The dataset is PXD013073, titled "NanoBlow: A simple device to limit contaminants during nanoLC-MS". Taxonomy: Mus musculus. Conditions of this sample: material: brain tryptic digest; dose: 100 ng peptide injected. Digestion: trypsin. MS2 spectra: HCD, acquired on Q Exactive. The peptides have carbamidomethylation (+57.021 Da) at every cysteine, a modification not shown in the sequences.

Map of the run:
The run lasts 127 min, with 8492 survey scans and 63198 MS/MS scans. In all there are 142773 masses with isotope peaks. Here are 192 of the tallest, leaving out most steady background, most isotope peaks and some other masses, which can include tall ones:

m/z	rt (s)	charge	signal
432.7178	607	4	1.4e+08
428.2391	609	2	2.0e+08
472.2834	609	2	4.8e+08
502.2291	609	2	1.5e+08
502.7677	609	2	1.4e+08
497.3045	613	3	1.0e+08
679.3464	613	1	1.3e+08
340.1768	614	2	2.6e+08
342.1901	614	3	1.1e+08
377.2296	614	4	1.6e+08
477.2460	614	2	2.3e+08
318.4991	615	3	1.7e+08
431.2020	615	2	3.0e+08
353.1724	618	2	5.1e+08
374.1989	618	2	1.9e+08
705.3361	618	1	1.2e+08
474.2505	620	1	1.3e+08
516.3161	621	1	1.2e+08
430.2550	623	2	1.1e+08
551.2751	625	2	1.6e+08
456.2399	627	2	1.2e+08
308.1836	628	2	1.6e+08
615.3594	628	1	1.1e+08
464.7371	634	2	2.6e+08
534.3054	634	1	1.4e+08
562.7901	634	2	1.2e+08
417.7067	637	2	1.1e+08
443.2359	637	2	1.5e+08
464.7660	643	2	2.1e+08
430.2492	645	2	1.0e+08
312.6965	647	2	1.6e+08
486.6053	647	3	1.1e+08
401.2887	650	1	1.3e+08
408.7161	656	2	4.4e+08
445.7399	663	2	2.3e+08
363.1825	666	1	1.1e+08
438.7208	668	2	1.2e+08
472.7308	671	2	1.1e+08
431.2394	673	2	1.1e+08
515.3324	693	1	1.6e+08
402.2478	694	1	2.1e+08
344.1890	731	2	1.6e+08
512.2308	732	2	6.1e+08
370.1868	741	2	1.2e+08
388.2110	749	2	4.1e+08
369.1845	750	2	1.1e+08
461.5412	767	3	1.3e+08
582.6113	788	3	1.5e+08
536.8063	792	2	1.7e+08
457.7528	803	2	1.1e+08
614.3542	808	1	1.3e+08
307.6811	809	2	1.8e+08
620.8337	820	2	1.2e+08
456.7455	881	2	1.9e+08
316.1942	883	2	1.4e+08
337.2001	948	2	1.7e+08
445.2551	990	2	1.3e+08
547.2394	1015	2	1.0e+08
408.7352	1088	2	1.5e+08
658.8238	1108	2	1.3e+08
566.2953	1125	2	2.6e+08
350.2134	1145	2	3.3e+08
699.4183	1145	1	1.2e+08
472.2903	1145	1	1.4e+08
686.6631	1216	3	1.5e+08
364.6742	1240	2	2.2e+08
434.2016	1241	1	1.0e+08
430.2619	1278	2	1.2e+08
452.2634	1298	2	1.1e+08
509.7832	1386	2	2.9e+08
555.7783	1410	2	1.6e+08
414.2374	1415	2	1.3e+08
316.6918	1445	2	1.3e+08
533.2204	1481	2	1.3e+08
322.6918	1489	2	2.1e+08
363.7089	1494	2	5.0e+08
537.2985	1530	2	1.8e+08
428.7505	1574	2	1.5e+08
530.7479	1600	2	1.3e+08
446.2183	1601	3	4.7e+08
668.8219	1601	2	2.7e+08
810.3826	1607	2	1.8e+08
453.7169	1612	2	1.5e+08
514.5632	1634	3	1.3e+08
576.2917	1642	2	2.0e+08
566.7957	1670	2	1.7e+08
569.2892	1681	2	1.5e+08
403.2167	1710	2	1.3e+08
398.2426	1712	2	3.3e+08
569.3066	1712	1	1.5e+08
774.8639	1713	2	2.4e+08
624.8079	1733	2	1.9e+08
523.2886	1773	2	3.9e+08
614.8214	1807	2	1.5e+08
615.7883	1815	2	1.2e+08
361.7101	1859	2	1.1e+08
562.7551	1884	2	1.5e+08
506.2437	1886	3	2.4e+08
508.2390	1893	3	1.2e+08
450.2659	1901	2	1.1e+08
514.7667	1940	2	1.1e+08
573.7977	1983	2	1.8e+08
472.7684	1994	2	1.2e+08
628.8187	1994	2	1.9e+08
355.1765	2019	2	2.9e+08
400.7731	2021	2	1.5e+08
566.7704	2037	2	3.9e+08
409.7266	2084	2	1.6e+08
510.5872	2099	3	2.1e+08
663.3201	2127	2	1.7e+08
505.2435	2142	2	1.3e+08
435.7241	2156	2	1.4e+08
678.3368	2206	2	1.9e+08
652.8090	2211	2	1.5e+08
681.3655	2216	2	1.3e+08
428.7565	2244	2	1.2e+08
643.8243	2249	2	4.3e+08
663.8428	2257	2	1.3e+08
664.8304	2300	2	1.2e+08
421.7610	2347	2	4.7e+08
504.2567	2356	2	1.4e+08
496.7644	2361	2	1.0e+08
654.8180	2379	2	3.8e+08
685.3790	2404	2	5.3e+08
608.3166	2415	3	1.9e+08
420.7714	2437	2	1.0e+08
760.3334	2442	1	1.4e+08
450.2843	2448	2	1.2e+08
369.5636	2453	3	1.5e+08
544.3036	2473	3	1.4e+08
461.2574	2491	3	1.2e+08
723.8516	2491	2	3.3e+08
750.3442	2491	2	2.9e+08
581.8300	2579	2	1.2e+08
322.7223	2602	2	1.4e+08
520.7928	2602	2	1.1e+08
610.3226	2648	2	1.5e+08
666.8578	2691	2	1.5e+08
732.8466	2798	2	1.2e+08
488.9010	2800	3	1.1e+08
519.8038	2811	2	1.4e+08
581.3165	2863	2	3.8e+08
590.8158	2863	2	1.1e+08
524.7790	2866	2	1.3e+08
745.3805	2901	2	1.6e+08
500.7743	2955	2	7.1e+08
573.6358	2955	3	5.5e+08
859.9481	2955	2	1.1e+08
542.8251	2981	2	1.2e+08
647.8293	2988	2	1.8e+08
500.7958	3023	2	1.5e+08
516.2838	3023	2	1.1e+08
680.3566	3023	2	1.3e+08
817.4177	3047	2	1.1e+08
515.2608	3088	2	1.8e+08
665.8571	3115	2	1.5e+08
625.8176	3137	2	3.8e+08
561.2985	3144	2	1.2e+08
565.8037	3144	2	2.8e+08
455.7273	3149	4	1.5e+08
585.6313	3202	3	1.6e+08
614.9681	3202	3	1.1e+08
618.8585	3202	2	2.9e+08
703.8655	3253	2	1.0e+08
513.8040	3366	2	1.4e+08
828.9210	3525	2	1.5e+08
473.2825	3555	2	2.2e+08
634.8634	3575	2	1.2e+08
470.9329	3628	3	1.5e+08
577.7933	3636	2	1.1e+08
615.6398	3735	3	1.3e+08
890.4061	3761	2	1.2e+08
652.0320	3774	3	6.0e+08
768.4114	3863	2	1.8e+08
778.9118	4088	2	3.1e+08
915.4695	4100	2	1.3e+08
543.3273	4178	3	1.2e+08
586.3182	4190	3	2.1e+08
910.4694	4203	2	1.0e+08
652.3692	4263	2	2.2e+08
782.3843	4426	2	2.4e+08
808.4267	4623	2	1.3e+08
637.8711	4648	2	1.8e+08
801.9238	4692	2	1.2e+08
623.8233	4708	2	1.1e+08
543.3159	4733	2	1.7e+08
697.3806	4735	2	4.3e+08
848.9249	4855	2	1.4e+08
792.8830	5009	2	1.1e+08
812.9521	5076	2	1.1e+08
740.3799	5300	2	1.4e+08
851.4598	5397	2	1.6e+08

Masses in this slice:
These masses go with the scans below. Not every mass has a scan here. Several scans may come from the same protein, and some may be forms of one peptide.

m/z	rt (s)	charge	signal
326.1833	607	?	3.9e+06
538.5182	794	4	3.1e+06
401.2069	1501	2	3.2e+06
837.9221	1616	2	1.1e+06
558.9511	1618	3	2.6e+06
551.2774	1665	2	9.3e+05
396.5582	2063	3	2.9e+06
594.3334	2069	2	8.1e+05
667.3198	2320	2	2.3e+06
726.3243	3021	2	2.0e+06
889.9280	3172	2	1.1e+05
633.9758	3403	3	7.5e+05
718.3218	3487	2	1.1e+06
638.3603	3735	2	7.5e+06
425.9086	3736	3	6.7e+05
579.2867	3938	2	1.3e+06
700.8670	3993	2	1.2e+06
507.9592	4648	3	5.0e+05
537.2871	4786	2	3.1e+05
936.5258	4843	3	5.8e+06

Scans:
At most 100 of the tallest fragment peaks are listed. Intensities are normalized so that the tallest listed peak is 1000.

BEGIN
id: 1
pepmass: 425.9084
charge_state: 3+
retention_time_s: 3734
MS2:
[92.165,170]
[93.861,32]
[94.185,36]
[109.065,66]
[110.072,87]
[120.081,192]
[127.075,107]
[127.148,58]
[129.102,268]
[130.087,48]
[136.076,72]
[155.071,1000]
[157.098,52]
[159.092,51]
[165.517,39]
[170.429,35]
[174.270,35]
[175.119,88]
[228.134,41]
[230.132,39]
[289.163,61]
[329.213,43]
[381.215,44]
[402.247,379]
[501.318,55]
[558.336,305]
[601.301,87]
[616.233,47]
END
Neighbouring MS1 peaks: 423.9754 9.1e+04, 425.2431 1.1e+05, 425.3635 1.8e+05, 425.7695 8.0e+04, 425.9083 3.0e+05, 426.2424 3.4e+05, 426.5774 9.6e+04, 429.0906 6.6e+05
Assignment: SPLTYGVGVLNR (confidence 0.90)
From: Heat shock 70 kDa protein 12A (Hspa12a, Q8K0U4) (or a close relative)
Peaks accounted for:
mz,ion
136.076,Y immonium
157.098,a2+
175.119,y1+
289.163,y2+
381.215,b4-H2O+
402.247,y3+
501.318,y4+
558.336,y5+
601.301,b6-H2O+

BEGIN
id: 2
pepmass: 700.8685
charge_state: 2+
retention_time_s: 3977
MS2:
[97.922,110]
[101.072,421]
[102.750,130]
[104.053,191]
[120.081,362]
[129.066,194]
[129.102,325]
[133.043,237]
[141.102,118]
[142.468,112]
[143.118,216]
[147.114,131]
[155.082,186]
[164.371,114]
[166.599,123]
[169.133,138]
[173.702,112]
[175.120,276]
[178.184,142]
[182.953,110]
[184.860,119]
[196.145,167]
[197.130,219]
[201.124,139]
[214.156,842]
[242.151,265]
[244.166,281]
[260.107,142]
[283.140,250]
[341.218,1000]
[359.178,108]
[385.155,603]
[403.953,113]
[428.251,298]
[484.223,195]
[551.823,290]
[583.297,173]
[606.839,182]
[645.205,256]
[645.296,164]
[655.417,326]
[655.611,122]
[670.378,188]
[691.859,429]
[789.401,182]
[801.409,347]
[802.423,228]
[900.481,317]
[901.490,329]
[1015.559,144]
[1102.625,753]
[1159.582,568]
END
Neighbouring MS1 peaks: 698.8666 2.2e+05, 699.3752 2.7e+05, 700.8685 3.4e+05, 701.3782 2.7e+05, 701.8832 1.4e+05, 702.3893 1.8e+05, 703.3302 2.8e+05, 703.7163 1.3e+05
Assignment: QICVVMLESPPK (confidence 0.99)
From: Poly(rC)-binding protein 2 (Pcbp2, Q61990) (or a close relative)
Peaks accounted for:
mz,ion
101.072,a1+
104.053,M immonium
129.102,y1-H2O+
133.043,C(cam) immonium
147.114,y1+
214.156,a2+
242.151,b2+
244.166,y2+
260.107,CV internal
341.218,y3+
359.178,CVV internal
385.155,b3-NH3+
428.251,y4+
484.223,b4-NH3+
583.297,b5-NH3+
670.378,y6+
691.859,p-H2O++
801.409,y7+
900.481,y8+
901.490,y8+ iso1
1159.582,y10+

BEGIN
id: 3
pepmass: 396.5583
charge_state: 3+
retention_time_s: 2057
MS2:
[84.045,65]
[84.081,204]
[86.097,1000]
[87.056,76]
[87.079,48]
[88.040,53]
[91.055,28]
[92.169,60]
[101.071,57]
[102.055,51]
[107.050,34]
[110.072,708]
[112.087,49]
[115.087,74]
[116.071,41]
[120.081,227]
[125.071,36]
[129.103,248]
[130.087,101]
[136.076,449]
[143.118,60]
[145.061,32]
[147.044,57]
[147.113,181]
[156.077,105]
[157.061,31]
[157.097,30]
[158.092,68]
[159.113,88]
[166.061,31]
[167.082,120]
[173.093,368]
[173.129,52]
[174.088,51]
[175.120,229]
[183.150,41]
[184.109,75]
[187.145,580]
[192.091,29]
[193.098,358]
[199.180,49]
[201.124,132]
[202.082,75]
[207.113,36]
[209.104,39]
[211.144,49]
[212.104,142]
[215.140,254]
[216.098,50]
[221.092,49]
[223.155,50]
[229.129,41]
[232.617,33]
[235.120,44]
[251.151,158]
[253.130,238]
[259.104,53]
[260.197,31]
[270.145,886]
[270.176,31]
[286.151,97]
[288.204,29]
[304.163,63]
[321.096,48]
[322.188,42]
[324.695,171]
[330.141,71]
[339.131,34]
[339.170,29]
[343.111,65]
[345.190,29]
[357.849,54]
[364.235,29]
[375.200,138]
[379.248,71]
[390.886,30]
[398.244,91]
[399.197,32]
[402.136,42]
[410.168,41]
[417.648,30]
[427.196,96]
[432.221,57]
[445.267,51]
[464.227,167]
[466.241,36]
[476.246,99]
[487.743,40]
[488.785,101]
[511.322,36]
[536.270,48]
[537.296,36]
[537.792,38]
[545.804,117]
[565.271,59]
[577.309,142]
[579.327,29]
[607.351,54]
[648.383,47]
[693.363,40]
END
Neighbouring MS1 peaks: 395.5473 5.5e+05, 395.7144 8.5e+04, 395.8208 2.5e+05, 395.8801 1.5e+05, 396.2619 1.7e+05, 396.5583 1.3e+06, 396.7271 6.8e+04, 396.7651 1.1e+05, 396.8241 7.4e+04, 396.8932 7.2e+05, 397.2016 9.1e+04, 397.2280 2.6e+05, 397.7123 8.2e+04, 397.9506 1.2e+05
Assignment: PNSGAIHLKPPG (confidence 0.99)
From: PHD finger protein 24 (Phf24, Q80TL4)
Peaks accounted for:
mz,ion
84.081,K-NH3 immonium
86.097,L/I immonium
87.056,N immonium
110.072,H immonium
173.093,y2+
184.109,a2+
212.104,b2+
216.098,SGA internal
259.104,NSG internal
270.145,y3+
322.188,AIH internal
324.695,y6++
330.141,NSGA internal
339.131,b4-NH3+
339.170,b7++
364.235,IHL internal
379.248,HLK internal
390.886,p-NH3+++
398.244,y4+
399.197,a5+
410.168,b5-NH3+
427.196,b5+
445.267,y9++
488.785,y10++
511.322,y5+
537.296,y11-NH3++
545.804,y11++
648.383,y6+

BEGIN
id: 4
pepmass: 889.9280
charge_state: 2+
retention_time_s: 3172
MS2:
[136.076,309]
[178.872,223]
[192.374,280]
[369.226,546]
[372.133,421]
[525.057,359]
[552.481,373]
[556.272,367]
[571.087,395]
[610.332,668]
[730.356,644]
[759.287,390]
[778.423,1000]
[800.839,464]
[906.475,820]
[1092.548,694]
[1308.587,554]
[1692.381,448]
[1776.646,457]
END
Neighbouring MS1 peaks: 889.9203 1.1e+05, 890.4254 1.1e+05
Assignment: GGPCVESWGAPAPGSPPR (confidence 0.90)
From: Calcium/calmodulin-dependent protein kinase kinase 2 (Camkk2, Q8C078)
Peaks accounted for:
mz,ion
369.226,y3+
372.133,b4+
610.332,y6+
778.423,y8+
906.475,y10+
1092.548,y11+

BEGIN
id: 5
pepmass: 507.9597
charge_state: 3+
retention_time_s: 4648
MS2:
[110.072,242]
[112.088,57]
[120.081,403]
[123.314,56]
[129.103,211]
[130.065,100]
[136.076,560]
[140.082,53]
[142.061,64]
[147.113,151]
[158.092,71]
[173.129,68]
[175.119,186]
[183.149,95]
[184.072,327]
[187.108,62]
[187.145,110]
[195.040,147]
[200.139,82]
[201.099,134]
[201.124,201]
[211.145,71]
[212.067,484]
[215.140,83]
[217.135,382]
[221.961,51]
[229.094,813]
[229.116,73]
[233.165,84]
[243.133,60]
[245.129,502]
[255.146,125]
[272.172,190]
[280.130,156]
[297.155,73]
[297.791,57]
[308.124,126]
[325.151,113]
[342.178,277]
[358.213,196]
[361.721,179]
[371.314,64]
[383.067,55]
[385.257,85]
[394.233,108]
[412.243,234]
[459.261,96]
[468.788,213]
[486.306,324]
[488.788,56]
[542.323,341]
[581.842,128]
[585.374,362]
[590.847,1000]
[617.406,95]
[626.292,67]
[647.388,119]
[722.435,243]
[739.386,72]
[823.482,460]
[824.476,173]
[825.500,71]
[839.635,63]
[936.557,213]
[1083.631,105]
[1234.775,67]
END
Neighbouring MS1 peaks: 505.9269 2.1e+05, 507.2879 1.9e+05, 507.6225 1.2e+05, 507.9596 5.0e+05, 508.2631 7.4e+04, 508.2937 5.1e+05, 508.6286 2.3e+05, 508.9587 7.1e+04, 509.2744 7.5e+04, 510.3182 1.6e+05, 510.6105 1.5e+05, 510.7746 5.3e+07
Assignment: NNLPFLTHVTLPR (confidence 0.99)
From: Acyl-CoA:lysophosphatidylglycerol acyltransferase 1 (Lpgat1, Q91YX5)
Peaks accounted for:
mz,ion
110.072,H immonium
112.088,R-NH3 immonium
120.081,F immonium
158.092,y1-NH3+
173.129,VT-CO internal
175.119,y1+
183.149,LP-CO internal
187.145,LT-CO internal
201.099,a2+
201.124,VT internal
211.145,LP internal
212.067,b2-NH3+
215.140,LT internal
217.135,PF-CO internal
229.094,b2+
245.129,PF internal
255.146,y2-NH3+
272.172,y2+
325.151,b3-NH3+
342.178,b3+
358.213,LPF internal
361.721,y6++
385.257,y3+
394.233,y10+++
412.243,y7++
459.261,PFLT internal
468.788,y8++
486.306,y4+
542.323,y9++
581.842,y10-H2O++
585.374,y5+
590.847,y10++
647.388,y11++
722.435,y6+
823.482,y7+
936.557,y8+
1083.631,y9+

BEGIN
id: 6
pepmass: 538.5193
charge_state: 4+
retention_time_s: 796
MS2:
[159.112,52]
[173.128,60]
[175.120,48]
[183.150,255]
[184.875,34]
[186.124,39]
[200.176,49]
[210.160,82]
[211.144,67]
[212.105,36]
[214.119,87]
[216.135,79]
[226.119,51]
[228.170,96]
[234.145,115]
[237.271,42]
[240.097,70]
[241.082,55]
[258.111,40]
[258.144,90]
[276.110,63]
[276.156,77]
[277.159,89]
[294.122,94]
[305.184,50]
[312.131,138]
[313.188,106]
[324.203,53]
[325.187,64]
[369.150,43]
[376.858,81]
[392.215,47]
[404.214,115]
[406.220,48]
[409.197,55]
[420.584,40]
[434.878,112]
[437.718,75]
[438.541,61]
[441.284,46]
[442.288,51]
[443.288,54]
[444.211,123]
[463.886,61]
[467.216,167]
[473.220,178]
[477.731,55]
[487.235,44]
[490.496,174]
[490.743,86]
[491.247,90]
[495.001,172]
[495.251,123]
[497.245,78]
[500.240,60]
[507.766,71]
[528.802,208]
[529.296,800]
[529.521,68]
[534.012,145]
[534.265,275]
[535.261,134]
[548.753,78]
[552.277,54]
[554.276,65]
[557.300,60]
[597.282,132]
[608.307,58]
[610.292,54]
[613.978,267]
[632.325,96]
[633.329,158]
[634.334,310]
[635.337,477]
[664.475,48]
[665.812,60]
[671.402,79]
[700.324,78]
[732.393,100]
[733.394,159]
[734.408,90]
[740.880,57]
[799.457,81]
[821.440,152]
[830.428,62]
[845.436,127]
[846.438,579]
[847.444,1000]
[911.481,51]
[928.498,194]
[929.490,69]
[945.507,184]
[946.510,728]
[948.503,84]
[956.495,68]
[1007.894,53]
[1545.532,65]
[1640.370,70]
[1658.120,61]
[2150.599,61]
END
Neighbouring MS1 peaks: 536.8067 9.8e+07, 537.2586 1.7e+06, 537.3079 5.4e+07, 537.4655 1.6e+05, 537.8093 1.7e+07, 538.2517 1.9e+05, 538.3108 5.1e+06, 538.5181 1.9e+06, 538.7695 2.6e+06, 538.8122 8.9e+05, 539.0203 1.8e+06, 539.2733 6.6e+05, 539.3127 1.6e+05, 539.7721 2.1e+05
Assignment: SSHGSSKPQEAPHSVTAASASK (confidence 0.99)
From: Neurobeachin (Nbea, Q9EPN1)
Peaks accounted for:
mz,ion
216.135,y2-H2O+
234.145,y2+
294.122,b3-H2O+
305.184,y3+
312.131,b3+
313.188,SKP internal
369.150,b4+
392.215,y4+
444.211,b13+++
473.220,b14+++
495.001,y20++++
495.251,y20++++ iso1
534.012,p-H2O++++
534.265,p-NH3++++
548.753,b11++
597.282,b12++
613.978,y19+++
635.337,y7+
665.812,b13++
700.324,b14-H2O++
734.408,y8+
740.880,y15++
821.440,y9+

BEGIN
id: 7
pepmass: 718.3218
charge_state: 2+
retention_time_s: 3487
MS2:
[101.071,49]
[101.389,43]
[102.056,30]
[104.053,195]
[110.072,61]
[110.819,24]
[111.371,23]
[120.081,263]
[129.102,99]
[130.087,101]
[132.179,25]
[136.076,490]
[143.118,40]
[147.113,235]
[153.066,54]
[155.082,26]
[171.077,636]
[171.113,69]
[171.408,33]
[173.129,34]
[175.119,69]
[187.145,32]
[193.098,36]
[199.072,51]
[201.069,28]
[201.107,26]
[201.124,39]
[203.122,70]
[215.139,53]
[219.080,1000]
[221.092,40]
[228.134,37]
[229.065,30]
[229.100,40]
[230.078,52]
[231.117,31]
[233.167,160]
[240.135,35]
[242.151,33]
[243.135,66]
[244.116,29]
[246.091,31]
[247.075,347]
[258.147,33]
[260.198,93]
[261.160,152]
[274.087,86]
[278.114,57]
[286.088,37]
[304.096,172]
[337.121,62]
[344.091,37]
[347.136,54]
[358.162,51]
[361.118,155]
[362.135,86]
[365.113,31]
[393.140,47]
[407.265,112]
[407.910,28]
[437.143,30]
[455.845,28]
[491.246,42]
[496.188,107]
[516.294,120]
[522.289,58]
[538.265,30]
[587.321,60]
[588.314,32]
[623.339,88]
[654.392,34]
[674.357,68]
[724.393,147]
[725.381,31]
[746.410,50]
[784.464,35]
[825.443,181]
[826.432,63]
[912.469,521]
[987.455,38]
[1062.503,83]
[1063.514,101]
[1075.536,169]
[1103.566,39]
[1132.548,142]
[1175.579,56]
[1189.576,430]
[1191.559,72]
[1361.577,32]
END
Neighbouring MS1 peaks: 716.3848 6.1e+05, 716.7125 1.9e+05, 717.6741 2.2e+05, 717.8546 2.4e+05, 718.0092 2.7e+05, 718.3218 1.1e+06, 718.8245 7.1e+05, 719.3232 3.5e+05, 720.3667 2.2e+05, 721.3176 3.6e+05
Assignment: DMGGYSTTTDFIK (confidence 0.90)
From: Isocitrate dehydrogenase [NAD] subunit, mitochondrial (Idh3b, Q91VA7)
Peaks accounted for:
mz,ion
104.053,M immonium
120.081,F immonium
129.102,y1-H2O+
130.087,y1-NH3+
136.076,Y immonium
147.113,y1+
193.098,GY-CO internal
219.080,a2+
221.092,GY internal
229.065,b2-H2O+
233.167,FI-CO internal
246.091,MGG internal
247.075,b2+
260.198,y2+
261.160,FI internal
278.114,GGY internal
286.088,b3-H2O+
304.096,b3+
361.118,b4+
407.265,y3+
522.289,y4+
538.265,y9++
623.339,y5+
724.393,y6+
825.443,y7+
912.469,y8+
1075.536,y9+
1132.548,y10+
1189.576,y11+

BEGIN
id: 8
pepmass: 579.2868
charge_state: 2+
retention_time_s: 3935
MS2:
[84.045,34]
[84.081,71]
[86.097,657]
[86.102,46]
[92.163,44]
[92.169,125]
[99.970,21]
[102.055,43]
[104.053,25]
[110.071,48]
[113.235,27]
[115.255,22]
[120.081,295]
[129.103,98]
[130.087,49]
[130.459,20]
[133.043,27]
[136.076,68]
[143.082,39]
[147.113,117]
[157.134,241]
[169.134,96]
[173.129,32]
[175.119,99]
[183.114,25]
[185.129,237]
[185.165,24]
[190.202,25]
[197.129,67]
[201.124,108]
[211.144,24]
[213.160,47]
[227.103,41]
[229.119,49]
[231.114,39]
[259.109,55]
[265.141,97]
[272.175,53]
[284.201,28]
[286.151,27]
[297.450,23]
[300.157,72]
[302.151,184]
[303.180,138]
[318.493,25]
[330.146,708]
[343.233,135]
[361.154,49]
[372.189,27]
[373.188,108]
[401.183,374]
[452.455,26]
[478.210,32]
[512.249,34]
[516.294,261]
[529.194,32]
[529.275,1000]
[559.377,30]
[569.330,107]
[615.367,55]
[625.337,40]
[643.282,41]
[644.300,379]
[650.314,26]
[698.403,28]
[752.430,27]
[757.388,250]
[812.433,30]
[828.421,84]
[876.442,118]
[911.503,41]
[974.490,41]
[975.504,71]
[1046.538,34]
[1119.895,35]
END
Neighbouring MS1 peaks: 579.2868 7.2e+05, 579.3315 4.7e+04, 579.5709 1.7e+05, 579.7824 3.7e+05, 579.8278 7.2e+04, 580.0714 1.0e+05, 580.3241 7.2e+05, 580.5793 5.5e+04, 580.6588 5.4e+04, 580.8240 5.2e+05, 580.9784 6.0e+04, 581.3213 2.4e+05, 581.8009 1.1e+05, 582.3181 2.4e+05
Assignment: (pyro)-QFAALDPEQR (confidence 0.99)
From: PHD finger protein 24 (Phf24, Q80TL4)
Peaks accounted for:
mz,ion
84.045,a1+
86.097,L/I immonium
102.055,E immonium
120.081,F immonium
143.082,AA internal
157.134,AL-CO internal
175.119,y1+
185.129,AL internal
201.124,LD-CO internal
227.103,PE internal
229.119,LD internal
231.114,a2+
259.109,b2+
286.151,y2-NH3+
300.157,ALD internal
302.151,a3+
303.180,y2+
330.146,b3+
373.188,a4+
401.183,b4+
512.249,y4-NH3+
529.275,y4+
644.300,y5+
757.388,y6+
828.421,y7+
1046.538,y9+

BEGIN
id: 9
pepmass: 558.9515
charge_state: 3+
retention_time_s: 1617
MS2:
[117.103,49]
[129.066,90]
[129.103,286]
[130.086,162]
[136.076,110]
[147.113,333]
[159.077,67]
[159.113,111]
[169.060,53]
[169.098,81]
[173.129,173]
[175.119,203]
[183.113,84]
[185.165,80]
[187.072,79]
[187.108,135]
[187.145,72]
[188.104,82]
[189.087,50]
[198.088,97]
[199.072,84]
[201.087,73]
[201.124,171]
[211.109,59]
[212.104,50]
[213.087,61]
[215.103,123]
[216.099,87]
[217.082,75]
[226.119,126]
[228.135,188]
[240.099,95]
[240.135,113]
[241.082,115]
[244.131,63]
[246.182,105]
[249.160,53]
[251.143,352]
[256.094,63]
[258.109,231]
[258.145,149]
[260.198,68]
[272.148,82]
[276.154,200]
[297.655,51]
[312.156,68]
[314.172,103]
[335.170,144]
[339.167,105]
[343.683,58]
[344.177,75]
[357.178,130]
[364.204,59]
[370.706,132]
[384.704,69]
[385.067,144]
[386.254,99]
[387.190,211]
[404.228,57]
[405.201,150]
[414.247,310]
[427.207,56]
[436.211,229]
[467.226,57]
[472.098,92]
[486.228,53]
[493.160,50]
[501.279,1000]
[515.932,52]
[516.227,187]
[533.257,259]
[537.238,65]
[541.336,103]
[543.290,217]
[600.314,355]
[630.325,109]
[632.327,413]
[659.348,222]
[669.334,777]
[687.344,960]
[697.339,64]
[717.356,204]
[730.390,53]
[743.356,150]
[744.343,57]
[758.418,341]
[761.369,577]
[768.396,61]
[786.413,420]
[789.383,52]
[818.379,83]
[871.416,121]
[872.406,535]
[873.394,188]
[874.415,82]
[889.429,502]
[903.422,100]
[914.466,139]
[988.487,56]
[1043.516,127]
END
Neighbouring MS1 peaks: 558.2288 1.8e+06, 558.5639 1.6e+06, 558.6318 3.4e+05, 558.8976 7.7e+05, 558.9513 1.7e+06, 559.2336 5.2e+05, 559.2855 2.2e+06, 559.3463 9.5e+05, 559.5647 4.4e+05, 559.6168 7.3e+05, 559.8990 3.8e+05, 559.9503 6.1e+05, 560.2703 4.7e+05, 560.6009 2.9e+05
Assignment: RGTVEGSVQEVQEEK (confidence 0.99)
From: PHD finger protein 24 (Phf24, Q80TL4)
Peaks accounted for:
mz,ion
129.103,y1-H2O+
130.086,y1-NH3+
147.113,y1+
159.077,GT internal
159.113,SV-CO internal
169.060,EG-H2O internal
169.098,SV-H2O internal
173.129,TV-CO internal
183.113,TV-H2O internal
187.072,EG internal
187.108,SV internal
201.124,TV internal
226.119,GSV-H2O internal
228.135,VQ internal
240.099,QE-H2O internal
244.131,GSV internal
258.109,QE internal
258.145,y2-H2O+
272.148,b5++
276.154,y2+
335.170,b7-H2O++
339.167,VQE-H2O internal
344.177,b7++
357.178,VQE internal
384.704,b8-H2O++
386.254,a4+
387.190,y3-H2O+
405.201,y3+
414.247,b4+
436.211,y7-H2O++
516.227,y4-NH3+
533.257,y4+
543.290,b5+
600.314,b6+
632.327,y5+
659.348,a7+
669.334,b7-H2O+
687.344,b7+
743.356,y6-H2O+
744.343,y6-NH3+
758.418,a8+
761.369,y6+
768.396,b8-H2O+
786.413,b8+
871.416,y7-H2O+
872.406,y7-NH3+
889.429,y7+
914.466,b9+
1043.516,b10+

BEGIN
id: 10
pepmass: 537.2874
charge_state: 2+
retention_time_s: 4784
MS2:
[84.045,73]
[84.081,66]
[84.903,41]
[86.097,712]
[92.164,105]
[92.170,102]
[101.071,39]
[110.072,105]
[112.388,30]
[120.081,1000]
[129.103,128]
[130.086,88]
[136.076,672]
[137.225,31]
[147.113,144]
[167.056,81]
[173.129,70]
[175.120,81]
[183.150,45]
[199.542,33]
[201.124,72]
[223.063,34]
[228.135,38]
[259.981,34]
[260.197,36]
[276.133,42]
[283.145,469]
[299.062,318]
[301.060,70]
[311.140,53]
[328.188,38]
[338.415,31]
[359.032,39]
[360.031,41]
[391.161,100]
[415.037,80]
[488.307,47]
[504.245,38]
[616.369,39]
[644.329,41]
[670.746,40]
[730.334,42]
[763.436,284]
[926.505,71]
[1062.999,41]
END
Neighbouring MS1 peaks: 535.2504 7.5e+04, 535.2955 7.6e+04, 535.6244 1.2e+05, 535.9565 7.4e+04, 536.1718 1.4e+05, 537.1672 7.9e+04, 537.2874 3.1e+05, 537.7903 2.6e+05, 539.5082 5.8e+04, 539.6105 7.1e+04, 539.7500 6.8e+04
Assignment: FYFQDLIK (confidence 0.99)
From: Calcium/calmodulin-dependent protein kinase kinase 2 (Camkk2, Q8C078)
Peaks accounted for:
mz,ion
84.045,Q-NH3 immonium
84.081,K-NH3 immonium
86.097,L/I immonium
101.071,Q immonium
120.081,F immonium
129.103,y1-H2O+
130.086,y1-NH3+
136.076,Y immonium
147.113,y1+
260.197,y2+
276.133,FQ internal
283.145,a2+
311.140,b2+
391.161,FQD internal
488.307,y4+
504.245,FQDL internal
616.369,y5+
763.436,y6+
926.505,y7+

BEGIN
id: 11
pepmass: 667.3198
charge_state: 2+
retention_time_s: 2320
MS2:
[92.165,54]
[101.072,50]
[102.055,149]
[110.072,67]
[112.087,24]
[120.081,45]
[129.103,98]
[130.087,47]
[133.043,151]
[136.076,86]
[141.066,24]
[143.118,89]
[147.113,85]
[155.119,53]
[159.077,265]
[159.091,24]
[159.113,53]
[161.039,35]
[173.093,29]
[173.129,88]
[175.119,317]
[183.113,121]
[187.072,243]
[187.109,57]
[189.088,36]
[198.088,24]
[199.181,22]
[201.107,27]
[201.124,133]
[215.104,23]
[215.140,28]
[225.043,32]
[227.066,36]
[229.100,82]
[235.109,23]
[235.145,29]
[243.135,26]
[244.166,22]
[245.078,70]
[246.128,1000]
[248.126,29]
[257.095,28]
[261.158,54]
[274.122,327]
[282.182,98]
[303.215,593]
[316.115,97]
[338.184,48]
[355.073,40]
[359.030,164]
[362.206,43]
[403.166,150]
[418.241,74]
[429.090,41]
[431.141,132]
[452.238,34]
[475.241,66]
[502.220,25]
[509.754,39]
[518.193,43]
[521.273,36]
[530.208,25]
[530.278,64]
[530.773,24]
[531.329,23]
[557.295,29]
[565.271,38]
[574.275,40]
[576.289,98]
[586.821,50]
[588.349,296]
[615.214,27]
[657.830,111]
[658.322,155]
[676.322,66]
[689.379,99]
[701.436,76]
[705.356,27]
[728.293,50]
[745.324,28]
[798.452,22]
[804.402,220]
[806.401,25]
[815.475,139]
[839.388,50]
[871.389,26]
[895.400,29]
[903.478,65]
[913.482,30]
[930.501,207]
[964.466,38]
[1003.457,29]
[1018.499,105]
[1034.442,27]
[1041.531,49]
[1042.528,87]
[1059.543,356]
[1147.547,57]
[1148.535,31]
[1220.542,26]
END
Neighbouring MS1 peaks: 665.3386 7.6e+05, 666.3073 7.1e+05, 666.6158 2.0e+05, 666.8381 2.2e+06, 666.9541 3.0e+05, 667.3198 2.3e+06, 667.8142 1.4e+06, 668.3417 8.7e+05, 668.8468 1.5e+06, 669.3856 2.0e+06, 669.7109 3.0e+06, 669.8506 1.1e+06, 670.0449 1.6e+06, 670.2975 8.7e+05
Assignment: DAEDVDLTHYR (confidence 0.90)
From: Protein phosphatase 1 regulatory subunit 7 (Ppp1r7, Q3UM45)
Peaks accounted for:
mz,ion
102.055,E immonium
110.072,H immonium
112.087,R-NH3 immonium
136.076,Y immonium
159.077,a2+
175.119,y1+
187.072,b2+
316.115,b3+
338.184,y2+
431.141,b4+
452.238,y7++
475.241,y3+
502.220,a5+
509.754,y8++
530.208,b5+
565.271,y9-H2O++
574.275,y9++
576.289,y4+
689.379,y5+
804.402,y6+
903.478,y7+
1018.499,y8+
1147.547,y9+
Probable co-eluting peptide: CLEDNLGIDKR, charge 2, m/z 666.84; its peaks: b2+ 274.122, y2+ 303.215, b3+ 403.166, y3+ 418.241, b4+ 518.193, y4+ 531.329, y5+ 588.349, y6+ 701.436, b6+ 745.324, y7+ 815.475, y8+ 930.501, y9+ 1059.543

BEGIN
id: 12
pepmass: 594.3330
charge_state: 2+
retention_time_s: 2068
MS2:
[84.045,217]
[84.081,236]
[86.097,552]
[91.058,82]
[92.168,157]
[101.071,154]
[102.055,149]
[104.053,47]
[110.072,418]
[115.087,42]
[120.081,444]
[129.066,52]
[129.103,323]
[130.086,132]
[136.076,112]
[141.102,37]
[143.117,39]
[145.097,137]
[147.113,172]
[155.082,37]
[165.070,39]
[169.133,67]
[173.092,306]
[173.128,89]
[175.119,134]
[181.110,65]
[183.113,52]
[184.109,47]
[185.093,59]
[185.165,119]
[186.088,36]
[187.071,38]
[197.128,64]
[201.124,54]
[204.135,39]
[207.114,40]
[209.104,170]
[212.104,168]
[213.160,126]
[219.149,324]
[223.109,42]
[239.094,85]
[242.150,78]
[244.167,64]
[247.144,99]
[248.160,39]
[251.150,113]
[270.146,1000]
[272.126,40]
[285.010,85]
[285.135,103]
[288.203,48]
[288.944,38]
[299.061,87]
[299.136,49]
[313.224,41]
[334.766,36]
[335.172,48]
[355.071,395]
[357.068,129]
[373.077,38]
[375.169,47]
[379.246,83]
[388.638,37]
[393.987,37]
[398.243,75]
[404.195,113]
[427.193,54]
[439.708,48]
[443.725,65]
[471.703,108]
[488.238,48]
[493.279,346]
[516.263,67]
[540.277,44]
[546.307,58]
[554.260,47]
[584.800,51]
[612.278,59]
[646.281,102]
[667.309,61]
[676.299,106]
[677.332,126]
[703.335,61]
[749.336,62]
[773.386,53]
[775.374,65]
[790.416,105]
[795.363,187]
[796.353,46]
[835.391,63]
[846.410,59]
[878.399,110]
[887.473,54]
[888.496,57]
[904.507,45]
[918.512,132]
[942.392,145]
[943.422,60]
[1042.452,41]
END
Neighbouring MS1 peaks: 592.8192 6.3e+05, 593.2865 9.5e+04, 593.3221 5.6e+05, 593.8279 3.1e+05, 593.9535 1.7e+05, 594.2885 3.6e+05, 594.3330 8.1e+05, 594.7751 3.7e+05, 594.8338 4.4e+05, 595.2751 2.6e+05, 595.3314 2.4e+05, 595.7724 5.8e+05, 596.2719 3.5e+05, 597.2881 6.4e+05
Same neutral mass as scan 3, at another charge and at about the same time. The peaks in common include that scan's b2+, b5+, y2+, y3+ and y4+.
Assignment: PNSGAIHLKPPG (confidence 0.99)
From: PHD finger protein 24 (Phf24, Q80TL4)
Peaks accounted for:
mz,ion
84.081,K-NH3 immonium
86.097,L/I immonium
110.072,H immonium
155.082,y2-H2O+
173.092,y2+
184.109,a2+
212.104,b2+
242.150,GAI internal
270.146,y3+
299.136,b3+
379.246,HLK internal
398.243,y4+
427.193,b5+
540.277,b6+
677.332,b7+
773.386,b8-NH3+
790.416,b8+
918.512,b9+

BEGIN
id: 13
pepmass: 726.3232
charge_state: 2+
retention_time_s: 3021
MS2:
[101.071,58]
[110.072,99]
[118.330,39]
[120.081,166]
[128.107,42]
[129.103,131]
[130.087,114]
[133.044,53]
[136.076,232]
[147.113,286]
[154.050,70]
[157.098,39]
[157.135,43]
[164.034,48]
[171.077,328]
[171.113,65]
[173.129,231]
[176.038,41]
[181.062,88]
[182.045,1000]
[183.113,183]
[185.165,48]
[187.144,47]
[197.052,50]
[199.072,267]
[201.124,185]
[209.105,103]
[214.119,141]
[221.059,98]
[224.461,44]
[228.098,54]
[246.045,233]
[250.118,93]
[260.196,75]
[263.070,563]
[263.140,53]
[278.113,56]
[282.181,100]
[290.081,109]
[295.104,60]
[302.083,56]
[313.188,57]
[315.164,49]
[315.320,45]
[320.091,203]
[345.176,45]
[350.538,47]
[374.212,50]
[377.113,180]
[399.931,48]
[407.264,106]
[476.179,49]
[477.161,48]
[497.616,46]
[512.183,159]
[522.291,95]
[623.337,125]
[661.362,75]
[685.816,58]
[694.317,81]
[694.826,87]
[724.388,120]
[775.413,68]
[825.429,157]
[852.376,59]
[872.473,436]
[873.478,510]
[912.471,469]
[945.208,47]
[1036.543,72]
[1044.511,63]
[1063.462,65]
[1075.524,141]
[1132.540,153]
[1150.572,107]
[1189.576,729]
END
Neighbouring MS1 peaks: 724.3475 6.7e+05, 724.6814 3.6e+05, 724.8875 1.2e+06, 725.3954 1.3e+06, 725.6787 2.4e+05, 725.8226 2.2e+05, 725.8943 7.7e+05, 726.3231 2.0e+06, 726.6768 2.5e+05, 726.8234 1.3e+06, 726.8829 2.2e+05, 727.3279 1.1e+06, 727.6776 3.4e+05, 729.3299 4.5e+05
Against scan 7, the neutral mass is about 16.00 Da heavier. The peaks in common include scan 7's y4+, y5+, y6+, y7+, y8+, y9+, y10+ and y11+. Moved by the same mass: that scan's b3+ to 320.091, b4+ to 377.113.
Assignment: DM(ox)GGYSTTTDFIK (confidence 0.99)
From: Isocitrate dehydrogenase [NAD] subunit, mitochondrial (Idh3b, Q91VA7)
Peaks accounted for:
mz,ion
120.081,F immonium
129.103,y1-H2O+
130.087,y1-NH3+
136.076,Y immonium
147.113,y1+
199.072,b2-CH4SO+
260.196,y2+
263.070,b2+
278.113,GGY internal
302.083,b3-H2O+
320.091,b3+
377.113,b4+
407.264,y3+
476.179,b5-CH4SO+
522.291,y4+
623.337,y5+
694.317,p-CH4SO++
724.388,y6+
825.429,y7+
912.471,y8+
1075.524,y9+
1132.540,y10+
1189.576,y11+

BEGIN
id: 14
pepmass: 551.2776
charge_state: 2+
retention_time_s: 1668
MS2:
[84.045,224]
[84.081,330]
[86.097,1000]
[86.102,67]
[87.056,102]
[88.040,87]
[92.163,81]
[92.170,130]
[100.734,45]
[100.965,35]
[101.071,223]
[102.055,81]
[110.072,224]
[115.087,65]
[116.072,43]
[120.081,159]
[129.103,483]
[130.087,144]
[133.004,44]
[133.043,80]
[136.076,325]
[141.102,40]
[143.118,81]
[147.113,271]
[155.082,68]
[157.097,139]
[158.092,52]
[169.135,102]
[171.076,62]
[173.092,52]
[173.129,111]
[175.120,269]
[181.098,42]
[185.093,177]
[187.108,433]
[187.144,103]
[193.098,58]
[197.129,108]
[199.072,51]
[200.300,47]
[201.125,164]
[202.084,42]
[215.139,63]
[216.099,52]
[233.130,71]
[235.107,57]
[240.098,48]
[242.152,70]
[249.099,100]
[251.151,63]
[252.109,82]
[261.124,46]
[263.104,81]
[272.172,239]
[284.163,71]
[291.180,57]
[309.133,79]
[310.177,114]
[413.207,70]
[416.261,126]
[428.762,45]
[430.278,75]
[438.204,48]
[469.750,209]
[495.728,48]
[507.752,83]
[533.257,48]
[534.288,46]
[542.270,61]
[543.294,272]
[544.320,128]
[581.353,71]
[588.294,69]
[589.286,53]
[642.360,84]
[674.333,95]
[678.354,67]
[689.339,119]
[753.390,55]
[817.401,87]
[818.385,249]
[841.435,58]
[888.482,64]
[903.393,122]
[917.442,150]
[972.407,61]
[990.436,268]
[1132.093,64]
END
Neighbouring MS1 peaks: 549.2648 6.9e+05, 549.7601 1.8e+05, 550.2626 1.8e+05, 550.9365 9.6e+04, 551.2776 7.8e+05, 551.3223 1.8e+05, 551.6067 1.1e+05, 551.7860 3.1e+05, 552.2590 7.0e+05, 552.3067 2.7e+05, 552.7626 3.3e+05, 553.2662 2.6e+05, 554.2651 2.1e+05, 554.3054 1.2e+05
Assignment: SPVETCGVPR (confidence 0.99)
From: GRB2-associated-binding protein 1 (Gab1, Q9QYY0)
Peaks accounted for:
mz,ion
84.045,E-H2O immonium
102.055,E immonium
133.043,C(cam) immonium
157.097,a2+
158.092,y1-NH3+
175.120,y1+
185.093,b2+
272.172,y2+
284.163,b3+
413.207,b4+
507.752,y9++
542.270,p-H2O++
588.294,y5+
689.339,y6+
818.385,y7+
917.442,y8+

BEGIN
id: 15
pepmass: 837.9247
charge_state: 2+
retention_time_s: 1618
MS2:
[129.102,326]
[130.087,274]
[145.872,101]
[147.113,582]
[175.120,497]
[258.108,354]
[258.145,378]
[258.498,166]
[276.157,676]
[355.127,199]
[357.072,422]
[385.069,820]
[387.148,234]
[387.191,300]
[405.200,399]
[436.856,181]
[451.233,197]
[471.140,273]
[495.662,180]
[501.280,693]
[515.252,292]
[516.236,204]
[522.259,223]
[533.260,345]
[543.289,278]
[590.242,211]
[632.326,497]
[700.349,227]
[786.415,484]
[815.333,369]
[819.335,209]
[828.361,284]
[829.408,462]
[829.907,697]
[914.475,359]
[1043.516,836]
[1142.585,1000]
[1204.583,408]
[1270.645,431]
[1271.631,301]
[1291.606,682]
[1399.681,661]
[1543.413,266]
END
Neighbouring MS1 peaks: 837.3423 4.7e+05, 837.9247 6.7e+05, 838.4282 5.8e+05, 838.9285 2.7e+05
The same neutral mass as scan 9, at another charge and at about the same time. The peaks in common include scan 9's b8+, b9+, b10+, y1+, y2+, y3+, y4+ and y5+.
Assignment: RGTVEGSVQEVQEEK (confidence 0.99)
From: PHD finger protein 24 (Phf24, Q80TL4)
Peaks accounted for:
mz,ion
129.102,y1-H2O+
130.087,y1-NH3+
147.113,y1+
258.108,QE internal
258.145,y2-H2O+
276.157,y2+
387.191,y3-H2O+
405.200,y3+
515.252,y4-H2O+
516.236,y4-NH3+
522.259,b10++
533.260,y4+
543.289,b5+
632.326,y5+
700.349,b13++
786.415,b8+
829.408,p-NH3++
829.907,p-NH3++ iso1
914.475,b9+
1043.516,b10+
1142.585,b11+
1270.645,b12+
1399.681,b13+

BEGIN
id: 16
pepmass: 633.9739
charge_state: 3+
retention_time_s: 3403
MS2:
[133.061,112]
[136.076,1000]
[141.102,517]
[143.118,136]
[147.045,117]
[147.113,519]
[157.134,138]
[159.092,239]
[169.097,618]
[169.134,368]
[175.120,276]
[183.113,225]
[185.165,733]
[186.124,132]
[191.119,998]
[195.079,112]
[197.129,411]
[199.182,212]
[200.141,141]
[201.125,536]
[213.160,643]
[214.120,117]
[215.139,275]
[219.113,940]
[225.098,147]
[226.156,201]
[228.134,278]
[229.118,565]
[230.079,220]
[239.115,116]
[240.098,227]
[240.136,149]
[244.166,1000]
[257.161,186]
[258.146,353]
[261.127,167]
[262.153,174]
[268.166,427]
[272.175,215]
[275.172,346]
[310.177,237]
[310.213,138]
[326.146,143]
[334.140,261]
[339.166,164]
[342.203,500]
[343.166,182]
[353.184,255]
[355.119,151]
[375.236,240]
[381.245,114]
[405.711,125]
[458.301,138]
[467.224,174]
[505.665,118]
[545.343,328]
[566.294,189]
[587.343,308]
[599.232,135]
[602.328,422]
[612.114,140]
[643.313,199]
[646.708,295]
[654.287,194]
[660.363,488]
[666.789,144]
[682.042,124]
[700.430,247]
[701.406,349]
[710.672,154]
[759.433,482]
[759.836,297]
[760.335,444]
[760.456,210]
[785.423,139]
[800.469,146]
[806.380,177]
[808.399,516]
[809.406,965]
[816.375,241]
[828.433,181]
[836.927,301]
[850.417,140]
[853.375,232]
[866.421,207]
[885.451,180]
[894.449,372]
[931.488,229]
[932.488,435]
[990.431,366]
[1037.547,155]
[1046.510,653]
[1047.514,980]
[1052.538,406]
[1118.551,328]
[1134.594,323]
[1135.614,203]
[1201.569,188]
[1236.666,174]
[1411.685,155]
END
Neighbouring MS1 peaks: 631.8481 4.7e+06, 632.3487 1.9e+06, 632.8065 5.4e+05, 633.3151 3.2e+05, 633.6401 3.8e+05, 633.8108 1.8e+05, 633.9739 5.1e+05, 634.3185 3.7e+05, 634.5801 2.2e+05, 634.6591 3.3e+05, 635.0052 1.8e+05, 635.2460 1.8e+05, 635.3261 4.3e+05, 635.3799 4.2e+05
Assignment: APVIWDNIHANDYDQK at M+1 (confidence 0.90)
From: Protein O-GlcNAcase (Oga, Q9EQQ9)
Peaks accounted for:
mz,ion
136.076,Y immonium
141.102,a2+
147.113,y1+
159.092,W immonium
169.097,b2+
257.161,y2-H2O+
258.146,y2-NH3+
268.166,b3+
275.172,y2+
381.245,b4+
666.789,y11++
759.836,y12++
760.335,y12++ iso1
816.375,y13++
853.375,y7+
990.431,y8+

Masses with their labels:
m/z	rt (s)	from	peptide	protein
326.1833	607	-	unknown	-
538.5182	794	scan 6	SSHGSSKPQEAPHSVTAASASK	Nbea
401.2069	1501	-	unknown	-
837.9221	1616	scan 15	RGTVEGSVQEVQEEK	Phf24
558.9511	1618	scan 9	RGTVEGSVQEVQEEK	Phf24
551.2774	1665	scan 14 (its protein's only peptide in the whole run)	SPVETCGVPR	Gab1 (rests on one peptide)
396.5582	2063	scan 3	PNSGAIHLKPPG	Phf24
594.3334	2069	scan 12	PNSGAIHLKPPG	Phf24
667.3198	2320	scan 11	DAEDVDLTHYR	Ppp1r7
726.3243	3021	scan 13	DM(ox)GGYSTTTDFIK	Idh3b
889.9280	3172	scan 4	GGPCVESWGAPAPGSPPR	Camkk2
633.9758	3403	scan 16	APVIWDNIHANDYDQK at M+1	Oga
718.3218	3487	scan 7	DMGGYSTTTDFIK	Idh3b
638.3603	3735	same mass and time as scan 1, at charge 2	SPLTYGVGVLNR	Hspa12a (or a close relative)
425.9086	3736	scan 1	SPLTYGVGVLNR	Hspa12a (or a close relative)
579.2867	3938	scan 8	(pyro)-QFAALDPEQR	Phf24
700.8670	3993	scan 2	QICVVMLESPPK	Pcbp2 (or a close relative)
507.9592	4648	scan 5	NNLPFLTHVTLPR	Lpgat1
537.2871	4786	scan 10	FYFQDLIK	Camkk2
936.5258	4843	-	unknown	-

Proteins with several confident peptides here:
- Scans 3, 8, 9, 12 and 15: 3 peptides of PHD finger protein 24 (Phf24, Q80TL4). These scans cover residues 45-59, 251-260 and 389-400 of its 400 residues.
- Scans 4 and 10: 2 peptides of Calcium/calmodulin-dependent protein kinase kinase 2 (Camkk2, Q8C078). These scans cover residues 291-298 and 558-575 of its 588 residues.